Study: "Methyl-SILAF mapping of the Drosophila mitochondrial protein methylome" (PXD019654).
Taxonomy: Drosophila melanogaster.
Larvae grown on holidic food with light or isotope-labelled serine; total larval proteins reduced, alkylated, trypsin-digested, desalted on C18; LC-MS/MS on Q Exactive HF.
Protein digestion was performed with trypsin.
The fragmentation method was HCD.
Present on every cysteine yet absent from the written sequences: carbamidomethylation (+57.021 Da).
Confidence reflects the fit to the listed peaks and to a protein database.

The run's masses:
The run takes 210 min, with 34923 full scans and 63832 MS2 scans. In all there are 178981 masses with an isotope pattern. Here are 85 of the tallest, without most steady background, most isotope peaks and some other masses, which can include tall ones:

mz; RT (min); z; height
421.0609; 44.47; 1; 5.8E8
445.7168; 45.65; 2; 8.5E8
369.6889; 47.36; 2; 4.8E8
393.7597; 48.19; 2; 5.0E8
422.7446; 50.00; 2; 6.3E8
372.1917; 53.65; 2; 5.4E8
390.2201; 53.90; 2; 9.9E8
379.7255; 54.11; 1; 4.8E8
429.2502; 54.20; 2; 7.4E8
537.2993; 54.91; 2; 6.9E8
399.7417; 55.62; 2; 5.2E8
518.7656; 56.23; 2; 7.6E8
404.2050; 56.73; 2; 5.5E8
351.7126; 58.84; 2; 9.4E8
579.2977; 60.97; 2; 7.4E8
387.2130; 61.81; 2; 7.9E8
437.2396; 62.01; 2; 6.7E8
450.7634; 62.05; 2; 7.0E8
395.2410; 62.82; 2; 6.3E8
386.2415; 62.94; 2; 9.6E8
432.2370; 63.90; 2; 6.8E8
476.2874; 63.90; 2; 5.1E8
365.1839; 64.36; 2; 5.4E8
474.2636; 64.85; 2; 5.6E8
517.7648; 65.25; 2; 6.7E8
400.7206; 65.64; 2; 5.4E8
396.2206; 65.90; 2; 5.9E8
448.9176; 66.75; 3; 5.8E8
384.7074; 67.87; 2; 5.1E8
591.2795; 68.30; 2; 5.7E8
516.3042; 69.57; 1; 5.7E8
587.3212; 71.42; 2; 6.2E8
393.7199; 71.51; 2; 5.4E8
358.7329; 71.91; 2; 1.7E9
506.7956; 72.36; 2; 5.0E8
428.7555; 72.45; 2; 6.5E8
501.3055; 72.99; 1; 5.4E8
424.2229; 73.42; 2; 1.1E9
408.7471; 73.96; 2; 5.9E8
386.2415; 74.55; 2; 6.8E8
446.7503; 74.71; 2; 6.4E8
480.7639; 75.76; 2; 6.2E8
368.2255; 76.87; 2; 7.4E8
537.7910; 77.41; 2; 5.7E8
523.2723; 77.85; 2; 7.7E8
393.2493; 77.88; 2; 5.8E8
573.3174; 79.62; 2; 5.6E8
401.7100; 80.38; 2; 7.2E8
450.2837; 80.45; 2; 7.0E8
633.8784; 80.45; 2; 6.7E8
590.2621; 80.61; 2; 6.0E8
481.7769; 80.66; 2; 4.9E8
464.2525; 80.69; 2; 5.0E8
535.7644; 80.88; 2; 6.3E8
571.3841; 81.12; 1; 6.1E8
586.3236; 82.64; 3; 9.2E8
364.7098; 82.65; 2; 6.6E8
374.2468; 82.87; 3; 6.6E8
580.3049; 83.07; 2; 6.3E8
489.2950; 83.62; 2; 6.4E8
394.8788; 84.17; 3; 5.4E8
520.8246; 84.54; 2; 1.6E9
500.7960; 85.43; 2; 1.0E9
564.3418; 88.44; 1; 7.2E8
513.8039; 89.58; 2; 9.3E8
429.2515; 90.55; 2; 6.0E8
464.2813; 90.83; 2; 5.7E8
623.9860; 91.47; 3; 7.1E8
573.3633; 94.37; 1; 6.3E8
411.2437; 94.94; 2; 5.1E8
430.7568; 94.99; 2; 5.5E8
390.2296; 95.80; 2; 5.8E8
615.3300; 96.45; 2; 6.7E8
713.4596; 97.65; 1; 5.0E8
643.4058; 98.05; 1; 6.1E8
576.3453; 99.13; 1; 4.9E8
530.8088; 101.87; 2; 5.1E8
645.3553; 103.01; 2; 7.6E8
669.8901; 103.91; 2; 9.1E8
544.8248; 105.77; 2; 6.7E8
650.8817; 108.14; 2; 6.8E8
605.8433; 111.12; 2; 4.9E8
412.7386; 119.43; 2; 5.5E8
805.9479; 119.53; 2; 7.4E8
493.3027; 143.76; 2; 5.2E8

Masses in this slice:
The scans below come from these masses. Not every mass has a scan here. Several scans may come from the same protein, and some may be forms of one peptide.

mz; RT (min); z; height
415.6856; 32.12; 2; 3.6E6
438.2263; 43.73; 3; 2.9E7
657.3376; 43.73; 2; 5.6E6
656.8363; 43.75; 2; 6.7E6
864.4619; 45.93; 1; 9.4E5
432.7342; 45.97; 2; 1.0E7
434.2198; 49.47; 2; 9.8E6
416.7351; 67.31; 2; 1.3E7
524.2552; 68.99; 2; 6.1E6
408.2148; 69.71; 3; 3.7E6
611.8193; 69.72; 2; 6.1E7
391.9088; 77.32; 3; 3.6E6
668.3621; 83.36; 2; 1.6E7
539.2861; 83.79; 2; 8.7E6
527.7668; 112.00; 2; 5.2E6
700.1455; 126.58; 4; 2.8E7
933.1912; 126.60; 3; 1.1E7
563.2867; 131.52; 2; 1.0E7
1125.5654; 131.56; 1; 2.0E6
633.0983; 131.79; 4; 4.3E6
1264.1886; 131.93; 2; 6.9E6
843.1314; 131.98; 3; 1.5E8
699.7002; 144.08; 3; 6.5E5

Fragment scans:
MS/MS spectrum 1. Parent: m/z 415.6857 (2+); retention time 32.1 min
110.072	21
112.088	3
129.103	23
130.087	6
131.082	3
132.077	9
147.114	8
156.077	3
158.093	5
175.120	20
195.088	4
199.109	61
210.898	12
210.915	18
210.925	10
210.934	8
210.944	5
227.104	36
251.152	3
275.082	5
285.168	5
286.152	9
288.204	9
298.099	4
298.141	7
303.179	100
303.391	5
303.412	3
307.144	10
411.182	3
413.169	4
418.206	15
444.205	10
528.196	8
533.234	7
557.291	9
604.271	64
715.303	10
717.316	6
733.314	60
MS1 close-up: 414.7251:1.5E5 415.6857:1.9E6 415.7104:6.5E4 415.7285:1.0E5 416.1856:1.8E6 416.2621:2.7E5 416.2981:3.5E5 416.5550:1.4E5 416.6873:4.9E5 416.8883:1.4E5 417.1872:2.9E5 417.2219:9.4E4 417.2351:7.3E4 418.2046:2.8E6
Assigned peaks:
303.179 → y2
604.271 → y5
199.109 → a2
733.314 → y6
227.104 → b2
175.120 → y1
418.206 → y3
715.303 → y6-H2O
286.152 → y2-NH3
528.196 → b5
533.234 → y4
298.141 → b3
158.093 → y1-NH3
285.168 → y2-H2O
413.169 → b4
112.088 → Imm-R-NH3
Interpretation: PEADDQR
Confidence: firm
Could also be: nothing close
Source protein: Cytochrome b-c1 complex subunit Rieske, mitochondrial (RFeSP, Q9VQ29)

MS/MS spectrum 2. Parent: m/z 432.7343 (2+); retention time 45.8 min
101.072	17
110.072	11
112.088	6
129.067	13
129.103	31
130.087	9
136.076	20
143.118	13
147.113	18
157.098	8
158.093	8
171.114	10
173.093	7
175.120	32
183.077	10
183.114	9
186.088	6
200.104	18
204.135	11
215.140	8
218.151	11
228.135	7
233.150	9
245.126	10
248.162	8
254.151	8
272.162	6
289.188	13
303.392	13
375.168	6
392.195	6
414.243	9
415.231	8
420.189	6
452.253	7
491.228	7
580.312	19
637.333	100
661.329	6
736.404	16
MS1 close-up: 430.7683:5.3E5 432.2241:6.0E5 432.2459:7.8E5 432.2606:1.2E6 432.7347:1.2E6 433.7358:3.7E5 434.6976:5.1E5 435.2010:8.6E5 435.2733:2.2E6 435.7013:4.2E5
Assigned peaks:
637.333 → y7
129.103 → y1-H2O
136.076 → Imm-Y
580.312 → y6
147.113 → y1
101.072 → a2
736.404 → y8
129.067 → b2
289.188 → y3
143.118 → AV-CO internal
218.151 → y2
171.114 → AV internal
130.087 → y1-NH3
157.098 → VG internal
228.135 → b3
452.253 → y4
186.088 → GGA internal
272.162 → y3-NH3
Interpretation: GAVGGAYAAK
Confidence: firm
Could also be: nothing close
Source protein: Cytochrome b-c1 complex subunit Rieske, mitochondrial (RFeSP, Q9VQ29)

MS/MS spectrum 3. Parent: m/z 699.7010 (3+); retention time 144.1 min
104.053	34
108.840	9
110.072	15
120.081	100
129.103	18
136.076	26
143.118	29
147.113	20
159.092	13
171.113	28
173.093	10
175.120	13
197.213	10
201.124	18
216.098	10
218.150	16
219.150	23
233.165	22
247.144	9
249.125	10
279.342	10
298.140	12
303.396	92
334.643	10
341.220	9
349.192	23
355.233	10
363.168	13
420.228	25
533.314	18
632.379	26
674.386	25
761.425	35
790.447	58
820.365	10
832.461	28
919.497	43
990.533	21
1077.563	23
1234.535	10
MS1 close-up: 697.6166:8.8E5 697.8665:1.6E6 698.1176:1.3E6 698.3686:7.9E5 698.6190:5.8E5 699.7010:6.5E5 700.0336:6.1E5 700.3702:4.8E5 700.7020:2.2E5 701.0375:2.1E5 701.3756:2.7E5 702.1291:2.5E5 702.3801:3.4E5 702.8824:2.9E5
Assigned peaks:
120.081 → Imm-F
919.497 → y9
761.425 → y7
104.053 → Imm-M
143.118 → a2
832.461 → y8
171.113 → b2
632.379 → y6
420.228 → y4
349.192 → y3
1077.563 → y11
990.533 → y10
147.113 → y1
201.124 → y2-NH3
129.103 → y1-H2O
533.314 → y5
218.150 → y2
363.168 → NTF internal
216.098 → NT internal
249.125 → TF internal
Interpretation: GLVNTFIGSMSASAEVLAMAK
Confidence: firm
Could also be: nothing close
Source protein: Cytochrome b-c1 complex subunit Rieske, mitochondrial (RFeSP, Q9VQ29)

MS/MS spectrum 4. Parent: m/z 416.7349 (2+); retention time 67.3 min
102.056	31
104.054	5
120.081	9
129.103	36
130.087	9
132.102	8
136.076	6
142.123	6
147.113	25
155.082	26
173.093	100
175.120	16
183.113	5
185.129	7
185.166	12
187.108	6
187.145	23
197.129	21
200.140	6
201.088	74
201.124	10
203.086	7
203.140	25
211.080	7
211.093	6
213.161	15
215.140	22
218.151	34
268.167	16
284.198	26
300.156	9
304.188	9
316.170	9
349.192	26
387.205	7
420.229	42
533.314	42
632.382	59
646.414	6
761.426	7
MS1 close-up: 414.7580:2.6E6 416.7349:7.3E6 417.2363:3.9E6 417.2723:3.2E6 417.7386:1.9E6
Relative to scan 3, the neutral mass is about 1264.63 Da lighter. Recurring here: that scan's y1, y2, y3, y4, y5, y6 and y7.
Assigned peaks:
173.093 → a2
201.088 → b2
632.382 → y6
533.314 → y5
420.229 → y4
129.103 → y1-H2O
218.151 → y2
102.056 → Imm-E
349.192 → y3
284.198 → VLA internal
147.113 → y1
213.161 → VL internal
185.166 → VL-CO internal
201.124 → y2-NH3
130.087 → y1-NH3
316.170 → LAM internal
300.156 → b3
203.086 → AM internal
185.129 → LA internal
761.426 → y7
387.205 → LAMA internal
200.140 → y2-H2O
104.054 → Imm-M
Interpretation: AEVLAMAK
Confidence: firm
Could also be: nothing close
Source protein: Cytochrome b-c1 complex subunit Rieske, mitochondrial (RFeSP, Q9VQ29)

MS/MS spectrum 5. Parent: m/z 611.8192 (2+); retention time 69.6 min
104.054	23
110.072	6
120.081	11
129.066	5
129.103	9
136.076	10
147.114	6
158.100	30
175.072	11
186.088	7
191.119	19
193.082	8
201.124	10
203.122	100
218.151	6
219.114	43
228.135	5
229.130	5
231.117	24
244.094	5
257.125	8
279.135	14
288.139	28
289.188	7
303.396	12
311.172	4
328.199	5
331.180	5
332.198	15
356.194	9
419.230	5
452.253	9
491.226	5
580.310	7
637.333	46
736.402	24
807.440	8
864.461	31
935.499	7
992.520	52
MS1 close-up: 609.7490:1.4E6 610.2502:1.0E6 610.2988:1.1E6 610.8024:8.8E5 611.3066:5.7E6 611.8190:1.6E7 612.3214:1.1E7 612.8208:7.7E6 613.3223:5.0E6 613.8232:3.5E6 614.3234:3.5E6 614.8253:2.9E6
Compared with scan 2, this peptide measures about 358.17 Da heavier. Shared peaks include scan 2's y1, y2, y3, y4, y6, y7 and y8.
Assigned peaks:
203.122 → a2
992.520 → y12
637.333 → y7
864.461 → y10
288.139 → b3
736.402 → y8
231.117 → b2
104.054 → Imm-M
136.076 → Imm-Y
201.124 → y2-NH3
129.103 → y1-H2O
452.253 → y4
807.440 → y9
257.125 → GAGA internal
289.188 → y3
186.088 → GAG internal
935.499 → y11
580.310 → y6
218.151 → y2
147.114 → y1
228.135 → VGA internal
129.066 → GA internal
Interpretation: MVGAGAVGGAYAAK
Confidence: firm
Could also be: nothing close
Source protein: Cytochrome b-c1 complex subunit Rieske, mitochondrial (RFeSP, Q9VQ29)

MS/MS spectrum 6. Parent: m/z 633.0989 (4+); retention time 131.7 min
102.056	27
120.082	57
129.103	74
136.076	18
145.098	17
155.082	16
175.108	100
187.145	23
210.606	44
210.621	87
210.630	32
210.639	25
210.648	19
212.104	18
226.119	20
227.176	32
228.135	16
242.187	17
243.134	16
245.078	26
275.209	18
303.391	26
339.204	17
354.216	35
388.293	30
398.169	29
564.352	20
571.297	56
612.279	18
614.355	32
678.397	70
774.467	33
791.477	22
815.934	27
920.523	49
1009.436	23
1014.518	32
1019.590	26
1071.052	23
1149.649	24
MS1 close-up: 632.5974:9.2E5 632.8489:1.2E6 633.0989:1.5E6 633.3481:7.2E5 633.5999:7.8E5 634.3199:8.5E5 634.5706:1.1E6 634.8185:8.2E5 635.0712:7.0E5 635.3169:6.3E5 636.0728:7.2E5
Assigned peaks:
175.108 → y2
678.397 → b7
120.082 → Imm-F
920.523 → b9
354.216 → b4
1014.518 → b19 2+
398.169 → PNEG internal
102.056 → Imm-E
815.934 → b15 2+
1019.590 → b10
1071.052 → b20 2+
791.477 → b8
564.352 → b6
226.119 → GPA internal
612.279 → PTHEF internal
Interpretation: KGPAPLNLEVPTHEFPNEGLLVVG isolated at M+2
Confidence: good
Could also be: nothing close
Source protein: Cytochrome b-c1 complex subunit Rieske, mitochondrial (RFeSP, Q9VQ29)

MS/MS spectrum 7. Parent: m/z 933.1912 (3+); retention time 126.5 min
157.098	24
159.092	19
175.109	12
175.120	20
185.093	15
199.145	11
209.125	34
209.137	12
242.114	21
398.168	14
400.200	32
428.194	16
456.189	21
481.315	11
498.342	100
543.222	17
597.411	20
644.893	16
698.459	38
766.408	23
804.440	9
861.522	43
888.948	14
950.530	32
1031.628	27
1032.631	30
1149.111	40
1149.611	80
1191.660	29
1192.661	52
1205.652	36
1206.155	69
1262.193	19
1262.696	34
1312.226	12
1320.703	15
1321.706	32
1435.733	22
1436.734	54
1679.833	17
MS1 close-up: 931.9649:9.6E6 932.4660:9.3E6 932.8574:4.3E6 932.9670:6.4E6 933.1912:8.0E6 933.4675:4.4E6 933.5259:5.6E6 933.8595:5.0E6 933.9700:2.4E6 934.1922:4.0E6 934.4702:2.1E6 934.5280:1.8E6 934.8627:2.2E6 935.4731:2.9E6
Assigned peaks:
1149.611 → b21 2+ isotope
1206.155 → b22 2+ isotope
1149.111 → b21 2+
1205.652 → b22 2+
1262.696 → b23 2+ isotope
950.530 → b17 2+
157.098 → y2-H2O
1262.193 → b23 2+
644.893 → b12 2+
175.109 → y2
Interpretation: IRKGPAPLNLEVPTHEFPNEGLLVVG isolated at M+1
Confidence: good
Could also be: nothing close
Source protein: Cytochrome b-c1 complex subunit Rieske, mitochondrial (RFeSP, Q9VQ29)

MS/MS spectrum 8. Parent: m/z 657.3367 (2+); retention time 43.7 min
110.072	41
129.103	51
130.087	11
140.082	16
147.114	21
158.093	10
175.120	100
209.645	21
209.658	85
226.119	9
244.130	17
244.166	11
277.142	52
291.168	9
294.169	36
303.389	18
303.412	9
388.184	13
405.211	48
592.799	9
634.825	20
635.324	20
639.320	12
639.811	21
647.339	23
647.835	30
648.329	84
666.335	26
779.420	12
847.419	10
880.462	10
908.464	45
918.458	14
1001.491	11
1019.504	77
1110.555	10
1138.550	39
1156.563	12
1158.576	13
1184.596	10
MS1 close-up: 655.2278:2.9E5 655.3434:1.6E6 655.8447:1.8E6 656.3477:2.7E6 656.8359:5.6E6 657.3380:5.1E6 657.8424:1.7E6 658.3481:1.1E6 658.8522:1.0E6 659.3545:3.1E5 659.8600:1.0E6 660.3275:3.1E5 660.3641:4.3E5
Assigned peaks:
175.120 → y1
648.329 → precursor-NH3 2+
1019.504 → y9
277.142 → b2-NH3
405.211 → y3
908.464 → b8
110.072 → Imm-H
1138.550 → b10
294.169 → b2
647.835 → precursor-H2O 2+
666.335 → b6
647.339 → y5
244.130 → TAA internal
918.458 → y8
388.184 → y3-NH3
1158.576 → y10-NH3
779.420 → b7
1001.491 → y9-H2O
880.462 → a8
847.419 → y7
1110.555 → a10
158.093 → y1-NH3
226.119 → TAA-H2O internal
Interpretation: HRTAAEIETER isolated at M+1
Confidence: firm
Could also be: nothing close
Source protein: Cytochrome b-c1 complex subunit Rieske, mitochondrial (RFeSP, Q9VQ29)

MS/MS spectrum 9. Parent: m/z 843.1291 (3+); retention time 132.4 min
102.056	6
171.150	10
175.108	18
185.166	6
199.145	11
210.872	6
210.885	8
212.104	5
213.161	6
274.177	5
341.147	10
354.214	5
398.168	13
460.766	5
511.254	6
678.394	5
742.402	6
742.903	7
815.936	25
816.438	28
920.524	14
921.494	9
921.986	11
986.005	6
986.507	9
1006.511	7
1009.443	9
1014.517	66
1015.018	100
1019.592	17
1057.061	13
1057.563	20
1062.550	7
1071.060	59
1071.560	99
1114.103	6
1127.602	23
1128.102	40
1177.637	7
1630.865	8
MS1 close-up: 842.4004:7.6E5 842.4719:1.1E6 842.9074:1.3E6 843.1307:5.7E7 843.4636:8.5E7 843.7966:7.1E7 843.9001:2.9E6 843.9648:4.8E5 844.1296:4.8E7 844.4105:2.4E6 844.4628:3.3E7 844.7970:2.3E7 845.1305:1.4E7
Assigned peaks:
1015.018 → b19 2+ isotope
1071.560 → b20 2+ isotope
1014.517 → b19 2+
1071.060 → b20 2+
1128.102 → b21 2+ isotope
816.438 → b15 2+ isotope
815.936 → b15 2+
1127.602 → b21 2+
175.108 → y2
1019.592 → b10
920.524 → b9
398.168 → PNEG internal
341.147 → PNE internal
986.507 → b18 2+ isotope
1630.865 → b15
742.903 → b14 2+ isotope
1062.550 → b20-NH3 2+
742.402 → b14 2+
986.005 → b18 2+
1114.103 → y21-H2O 2+
102.056 → Imm-E
511.254 → PNEGL internal
274.177 → y3
460.766 → b9 2+
678.394 → b7
354.214 → b4
Interpretation: KGPAPLNLEVPTHEFPNEGLLVVG
Confidence: firm
Could also be: nothing close
Source protein: Cytochrome b-c1 complex subunit Rieske, mitochondrial (RFeSP, Q9VQ29)

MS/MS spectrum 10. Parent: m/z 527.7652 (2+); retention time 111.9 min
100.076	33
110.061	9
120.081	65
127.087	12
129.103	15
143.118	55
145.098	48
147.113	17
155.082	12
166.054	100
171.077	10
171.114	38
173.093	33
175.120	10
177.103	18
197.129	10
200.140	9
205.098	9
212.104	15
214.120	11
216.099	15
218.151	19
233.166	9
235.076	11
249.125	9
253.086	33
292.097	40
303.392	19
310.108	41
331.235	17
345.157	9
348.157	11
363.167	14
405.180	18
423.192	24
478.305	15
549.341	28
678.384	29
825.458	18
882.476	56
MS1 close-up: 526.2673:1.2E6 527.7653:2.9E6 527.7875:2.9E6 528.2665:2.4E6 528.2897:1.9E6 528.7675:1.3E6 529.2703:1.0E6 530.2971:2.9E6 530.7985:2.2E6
Assigned peaks:
166.054 → y1
120.081 → Imm-F
143.118 → a2
310.108 → y3
292.097 → y3-H2O
171.114 → b2
253.086 → y2
423.192 → y4
405.180 → y4-H2O
216.099 → NT internal
363.167 → NTF internal
214.120 → VN internal
235.076 → y2-H2O
345.157 → NTF-H2O internal
249.125 → TF internal
Interpretation: GLVNTFIGSM(+15.99)
Confidence: firm
Could also be: nothing close
Source protein: Cytochrome b-c1 complex subunit Rieske, mitochondrial (RFeSP, Q9VQ29)

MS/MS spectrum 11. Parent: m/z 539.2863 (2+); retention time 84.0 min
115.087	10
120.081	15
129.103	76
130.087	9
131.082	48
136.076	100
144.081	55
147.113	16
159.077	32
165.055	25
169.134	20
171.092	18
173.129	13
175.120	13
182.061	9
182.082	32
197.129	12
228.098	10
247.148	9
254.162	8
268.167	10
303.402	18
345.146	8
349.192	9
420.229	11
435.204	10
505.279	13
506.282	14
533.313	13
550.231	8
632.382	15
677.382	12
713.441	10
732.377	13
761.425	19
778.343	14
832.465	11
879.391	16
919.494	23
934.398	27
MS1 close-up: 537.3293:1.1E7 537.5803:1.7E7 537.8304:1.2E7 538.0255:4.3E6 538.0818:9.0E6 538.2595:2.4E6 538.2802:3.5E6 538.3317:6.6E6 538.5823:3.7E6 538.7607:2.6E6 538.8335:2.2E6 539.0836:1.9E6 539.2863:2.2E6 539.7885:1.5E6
Against scan 4, the neutral mass is about 245.10 Da heavier. The peaks in common include that scan's y1, y3, y4, y5, y6 and y7.
Assigned peaks:
129.103 → y1-H2O
131.082 → a2
159.077 → b2
919.494 → y9
761.425 → y7
147.113 → y1
632.382 → y6
533.313 → y5
832.465 → y8
420.229 → y4
228.098 → b3-H2O
130.087 → y1-NH3
349.192 → y3
Interpretation: SASAEVLAMAK
Confidence: firm
Could also be: nothing close
Source protein: Cytochrome b-c1 complex subunit Rieske, mitochondrial (RFeSP, Q9VQ29)

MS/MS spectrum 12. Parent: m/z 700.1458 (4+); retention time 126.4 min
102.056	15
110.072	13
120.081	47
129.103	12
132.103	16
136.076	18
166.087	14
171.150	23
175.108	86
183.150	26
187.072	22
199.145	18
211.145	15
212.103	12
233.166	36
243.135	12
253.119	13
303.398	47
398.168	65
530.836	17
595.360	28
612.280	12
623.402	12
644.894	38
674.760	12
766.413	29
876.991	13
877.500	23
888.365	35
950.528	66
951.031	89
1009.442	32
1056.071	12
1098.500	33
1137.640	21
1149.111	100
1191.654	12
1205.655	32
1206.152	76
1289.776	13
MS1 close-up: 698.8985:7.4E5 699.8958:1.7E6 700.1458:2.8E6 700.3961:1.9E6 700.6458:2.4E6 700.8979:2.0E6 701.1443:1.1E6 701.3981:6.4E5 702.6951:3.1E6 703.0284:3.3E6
Assigned peaks:
1149.111 → b21 2+
951.031 → b17 2+ isotope
175.108 → y2
1206.152 → b22 2+ isotope
950.528 → b17 2+
398.168 → PNEG internal
120.081 → Imm-F
644.894 → b12 2+
1205.655 → b22 2+
766.413 → b21 3+
595.360 → b11 2+
183.150 → PL-CO internal
171.150 → VV-CO internal
877.500 → b16 2+ isotope
187.072 → EG internal
199.145 → VV internal
530.836 → b10 2+
102.056 → Imm-E
211.145 → PL internal
876.991 → b16 2+
110.072 → Imm-H
623.402 → b6
612.280 → PTHEF internal
243.135 → LE internal
212.103 → PN internal
1056.071 → b19 2+
Interpretation: IRKGPAPLNLEVPTHEFPNEGLLVVG isolated at M+1
Confidence: good
Could also be: nothing close
Source protein: Cytochrome b-c1 complex subunit Rieske, mitochondrial (RFeSP, Q9VQ29)

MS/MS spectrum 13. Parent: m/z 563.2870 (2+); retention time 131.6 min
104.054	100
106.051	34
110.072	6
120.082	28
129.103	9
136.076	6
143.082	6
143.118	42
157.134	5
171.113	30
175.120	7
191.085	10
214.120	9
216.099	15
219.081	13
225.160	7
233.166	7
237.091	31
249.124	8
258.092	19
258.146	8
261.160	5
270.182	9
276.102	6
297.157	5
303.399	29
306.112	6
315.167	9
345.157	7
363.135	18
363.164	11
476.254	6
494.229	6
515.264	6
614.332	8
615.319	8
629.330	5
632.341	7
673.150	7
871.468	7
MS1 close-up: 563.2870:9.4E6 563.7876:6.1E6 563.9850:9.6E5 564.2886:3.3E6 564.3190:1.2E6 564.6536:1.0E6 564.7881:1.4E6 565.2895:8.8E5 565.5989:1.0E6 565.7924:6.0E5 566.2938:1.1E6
Compared with scan 10, this peptide measures about 71.04 Da heavier. Shared peaks include scan 10's b2. Shifted by that mass: scan 10's y1 to 237.091 (y2 here), y4 to 494.229 (y5 here).
Assigned peaks:
104.054 → Imm-M
143.118 → a2
106.051 → y1
237.091 → y2
171.113 → b2
120.082 → Imm-F
258.092 → GSM-H2O internal
363.135 → y4-H2O
216.099 → NT internal
219.081 → y2-H2O
315.167 → VNT internal
270.182 → b3
214.120 → VN internal
614.332 → b6-H2O
258.146 → IGS internal
615.319 → b6-NH3
249.124 → TF internal
632.341 → b6
233.166 → FI-CO internal
871.468 → b9-H2O
276.102 → GSM internal
494.229 → y5
306.112 → y3-H2O
476.254 → NTFI internal
297.157 → VNT-H2O internal
261.160 → FI internal
Interpretation: GLVNTFIGSMS
Confidence: firm
Could also be: nothing close
Source protein: Cytochrome b-c1 complex subunit Rieske, mitochondrial (RFeSP, Q9VQ29)

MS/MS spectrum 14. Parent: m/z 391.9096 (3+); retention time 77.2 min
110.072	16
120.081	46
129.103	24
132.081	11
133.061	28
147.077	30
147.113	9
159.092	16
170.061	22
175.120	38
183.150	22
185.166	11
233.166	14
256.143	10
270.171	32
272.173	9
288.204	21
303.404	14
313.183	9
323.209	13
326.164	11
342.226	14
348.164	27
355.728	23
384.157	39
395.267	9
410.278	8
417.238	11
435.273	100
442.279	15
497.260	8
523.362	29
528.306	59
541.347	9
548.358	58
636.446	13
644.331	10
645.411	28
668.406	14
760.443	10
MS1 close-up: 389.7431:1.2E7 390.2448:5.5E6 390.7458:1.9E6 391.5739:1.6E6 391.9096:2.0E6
Assigned peaks:
435.273 → y3
528.306 → b4
548.358 → y4
120.081 → Imm-F
175.120 → y1
645.411 → y5
288.204 → y2
159.092 → Imm-W
342.226 → RGK internal
323.209 → y5 2+
326.164 → b2-NH3
256.143 → b4-NH3 2+
313.183 → b5 2+
Interpretation: WRGKPLFIR isolated at M+1
Confidence: firm
Could also be: nothing close
Source protein: Cytochrome b-c1 complex subunit Rieske, mitochondrial (RFeSP, Q9VQ29)

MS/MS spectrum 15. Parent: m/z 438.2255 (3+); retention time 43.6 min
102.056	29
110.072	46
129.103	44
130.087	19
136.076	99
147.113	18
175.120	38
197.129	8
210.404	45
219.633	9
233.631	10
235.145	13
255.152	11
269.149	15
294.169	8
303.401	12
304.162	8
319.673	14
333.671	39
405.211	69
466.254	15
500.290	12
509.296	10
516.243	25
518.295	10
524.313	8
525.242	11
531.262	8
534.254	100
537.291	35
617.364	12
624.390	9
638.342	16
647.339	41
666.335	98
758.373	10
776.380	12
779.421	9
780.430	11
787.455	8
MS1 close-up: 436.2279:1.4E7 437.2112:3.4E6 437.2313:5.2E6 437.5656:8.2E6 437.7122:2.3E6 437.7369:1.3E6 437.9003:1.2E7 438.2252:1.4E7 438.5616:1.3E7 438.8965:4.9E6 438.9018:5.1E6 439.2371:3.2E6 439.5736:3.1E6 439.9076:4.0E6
Assigned peaks:
534.254 → y4
666.335 → b6
405.211 → y3
110.072 → Imm-H
647.339 → y5
333.671 → b6 2+
175.120 → y1
537.291 → b5
102.056 → Imm-E
516.243 → y4-H2O
638.342 → a6
466.254 → b4
269.149 → b5 2+
776.380 → y6
233.631 → b4 2+
509.296 → a5
758.373 → y6-H2O
779.421 → b7
294.169 → b2
304.162 → y2
Interpretation: HRTAAEIETER
Confidence: firm
Could also be: nothing close
Source protein: Cytochrome b-c1 complex subunit Rieske, mitochondrial (RFeSP, Q9VQ29)

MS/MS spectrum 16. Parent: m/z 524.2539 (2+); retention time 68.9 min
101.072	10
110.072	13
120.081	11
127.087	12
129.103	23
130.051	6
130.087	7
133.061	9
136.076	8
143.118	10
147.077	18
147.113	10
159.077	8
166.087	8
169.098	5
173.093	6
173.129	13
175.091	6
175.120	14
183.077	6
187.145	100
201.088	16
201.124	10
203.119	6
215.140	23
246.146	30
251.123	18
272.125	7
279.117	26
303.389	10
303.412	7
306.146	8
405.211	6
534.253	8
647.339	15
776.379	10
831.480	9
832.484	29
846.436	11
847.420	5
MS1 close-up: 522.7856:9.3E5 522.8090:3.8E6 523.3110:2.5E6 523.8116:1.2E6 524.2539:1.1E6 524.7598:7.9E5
Compared with scan 15, the neutral mass is about 265.16 Da lighter. Recurring here: scan 15's y1, y3, y4, y5 and y6. Moved by the same mass: scan 15's b4 to 201.088 (b2 here), b5 to 272.125 (b3 here).
Assigned peaks:
201.088 → b2
647.339 → y5
175.120 → y1
776.379 → y6
534.253 → y4
272.125 → b3
130.051 → b1
405.211 → y3
173.093 → a2
183.077 → b2-H2O
847.420 → y7
Interpretation: (+27.99)-TAAEIETER
Confidence: good
Could also be: nothing close
Source protein: Cytochrome b-c1 complex subunit Rieske, mitochondrial (RFeSP, Q9VQ29)

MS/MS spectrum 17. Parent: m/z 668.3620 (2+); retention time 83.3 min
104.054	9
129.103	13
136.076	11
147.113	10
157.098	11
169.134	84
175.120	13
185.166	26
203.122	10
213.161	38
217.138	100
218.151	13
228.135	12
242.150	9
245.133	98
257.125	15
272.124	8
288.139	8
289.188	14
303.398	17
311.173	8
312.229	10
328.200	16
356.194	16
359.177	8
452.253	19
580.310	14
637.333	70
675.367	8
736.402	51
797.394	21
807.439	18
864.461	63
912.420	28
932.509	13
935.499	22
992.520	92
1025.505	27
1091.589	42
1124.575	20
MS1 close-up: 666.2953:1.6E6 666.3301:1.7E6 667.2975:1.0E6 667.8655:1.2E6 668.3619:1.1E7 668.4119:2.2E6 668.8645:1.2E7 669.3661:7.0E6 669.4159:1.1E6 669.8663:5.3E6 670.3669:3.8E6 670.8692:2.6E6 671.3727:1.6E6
Compared with scan 5, this peptide measures about 113.09 Da heavier. Shared peaks include scan 5's y4, y6, y7, y8, y9, y10, y11 and y12.
Assigned peaks:
217.138 → a2
245.133 → b2
992.520 → y12
637.333 → y7
864.461 → y10
736.402 → y8
1091.589 → y13
935.499 → y11
452.253 → y4
807.439 → y9
257.125 → GAGA internal
289.188 → y3
580.310 → y6
129.103 → y1-H2O
218.151 → y2
228.135 → VGA internal
157.098 → VG internal
136.076 → Imm-Y
147.113 → y1
104.054 → Imm-M
288.139 → MVG internal
359.177 → MVGA internal
Interpretation: LMVGAGAVGGAYAAK
Confidence: firm
Could also be: nothing close
Source protein: Cytochrome b-c1 complex subunit Rieske, mitochondrial (RFeSP, Q9VQ29)

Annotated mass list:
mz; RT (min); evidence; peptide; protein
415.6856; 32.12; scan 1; PEADDQR; RFeSP
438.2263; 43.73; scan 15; HRTAAEIETER; RFeSP
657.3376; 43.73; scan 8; HRTAAEIETER isolated at M+1; RFeSP
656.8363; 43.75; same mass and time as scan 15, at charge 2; HRTAAEIETER; RFeSP
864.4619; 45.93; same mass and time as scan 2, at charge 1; GAVGGAYAAK; RFeSP
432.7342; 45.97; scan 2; GAVGGAYAAK; RFeSP
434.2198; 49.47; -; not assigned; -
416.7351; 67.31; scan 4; AEVLAMAK; RFeSP
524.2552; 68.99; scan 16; (+27.99)-TAAEIETER; RFeSP
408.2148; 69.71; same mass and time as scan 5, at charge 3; MVGAGAVGGAYAAK; RFeSP
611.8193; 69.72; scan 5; MVGAGAVGGAYAAK; RFeSP
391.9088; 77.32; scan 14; WRGKPLFIR isolated at M+1; RFeSP
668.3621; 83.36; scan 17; LMVGAGAVGGAYAAK; RFeSP
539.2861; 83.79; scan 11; SASAEVLAMAK; RFeSP
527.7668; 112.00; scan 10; GLVNTFIGSM(+15.99); RFeSP
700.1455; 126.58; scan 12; IRKGPAPLNLEVPTHEFPNEGLLVVG isolated at M+1; RFeSP
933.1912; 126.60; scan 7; IRKGPAPLNLEVPTHEFPNEGLLVVG isolated at M+1; RFeSP
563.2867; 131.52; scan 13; GLVNTFIGSMS; RFeSP
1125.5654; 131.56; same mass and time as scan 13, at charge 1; GLVNTFIGSMS; RFeSP
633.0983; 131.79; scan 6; KGPAPLNLEVPTHEFPNEGLLVVG isolated at M+2; RFeSP
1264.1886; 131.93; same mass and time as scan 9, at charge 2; KGPAPLNLEVPTHEFPNEGLLVVG; RFeSP
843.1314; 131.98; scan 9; KGPAPLNLEVPTHEFPNEGLLVVG; RFeSP
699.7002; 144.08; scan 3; GLVNTFIGSMSASAEVLAMAK; RFeSP

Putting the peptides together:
- Scans 1, 2, 3, 4, 5, 6, 7, 8, 9, 10, 11, 12, 13, 14, 15, 16 and 17: 14 peptides of Cytochrome b-c1 complex subunit Rieske, mitochondrial (RFeSP, Q9VQ29). These scans cover residues 72-107, 125-144, 154-160 and 205-230 of its 230 residues.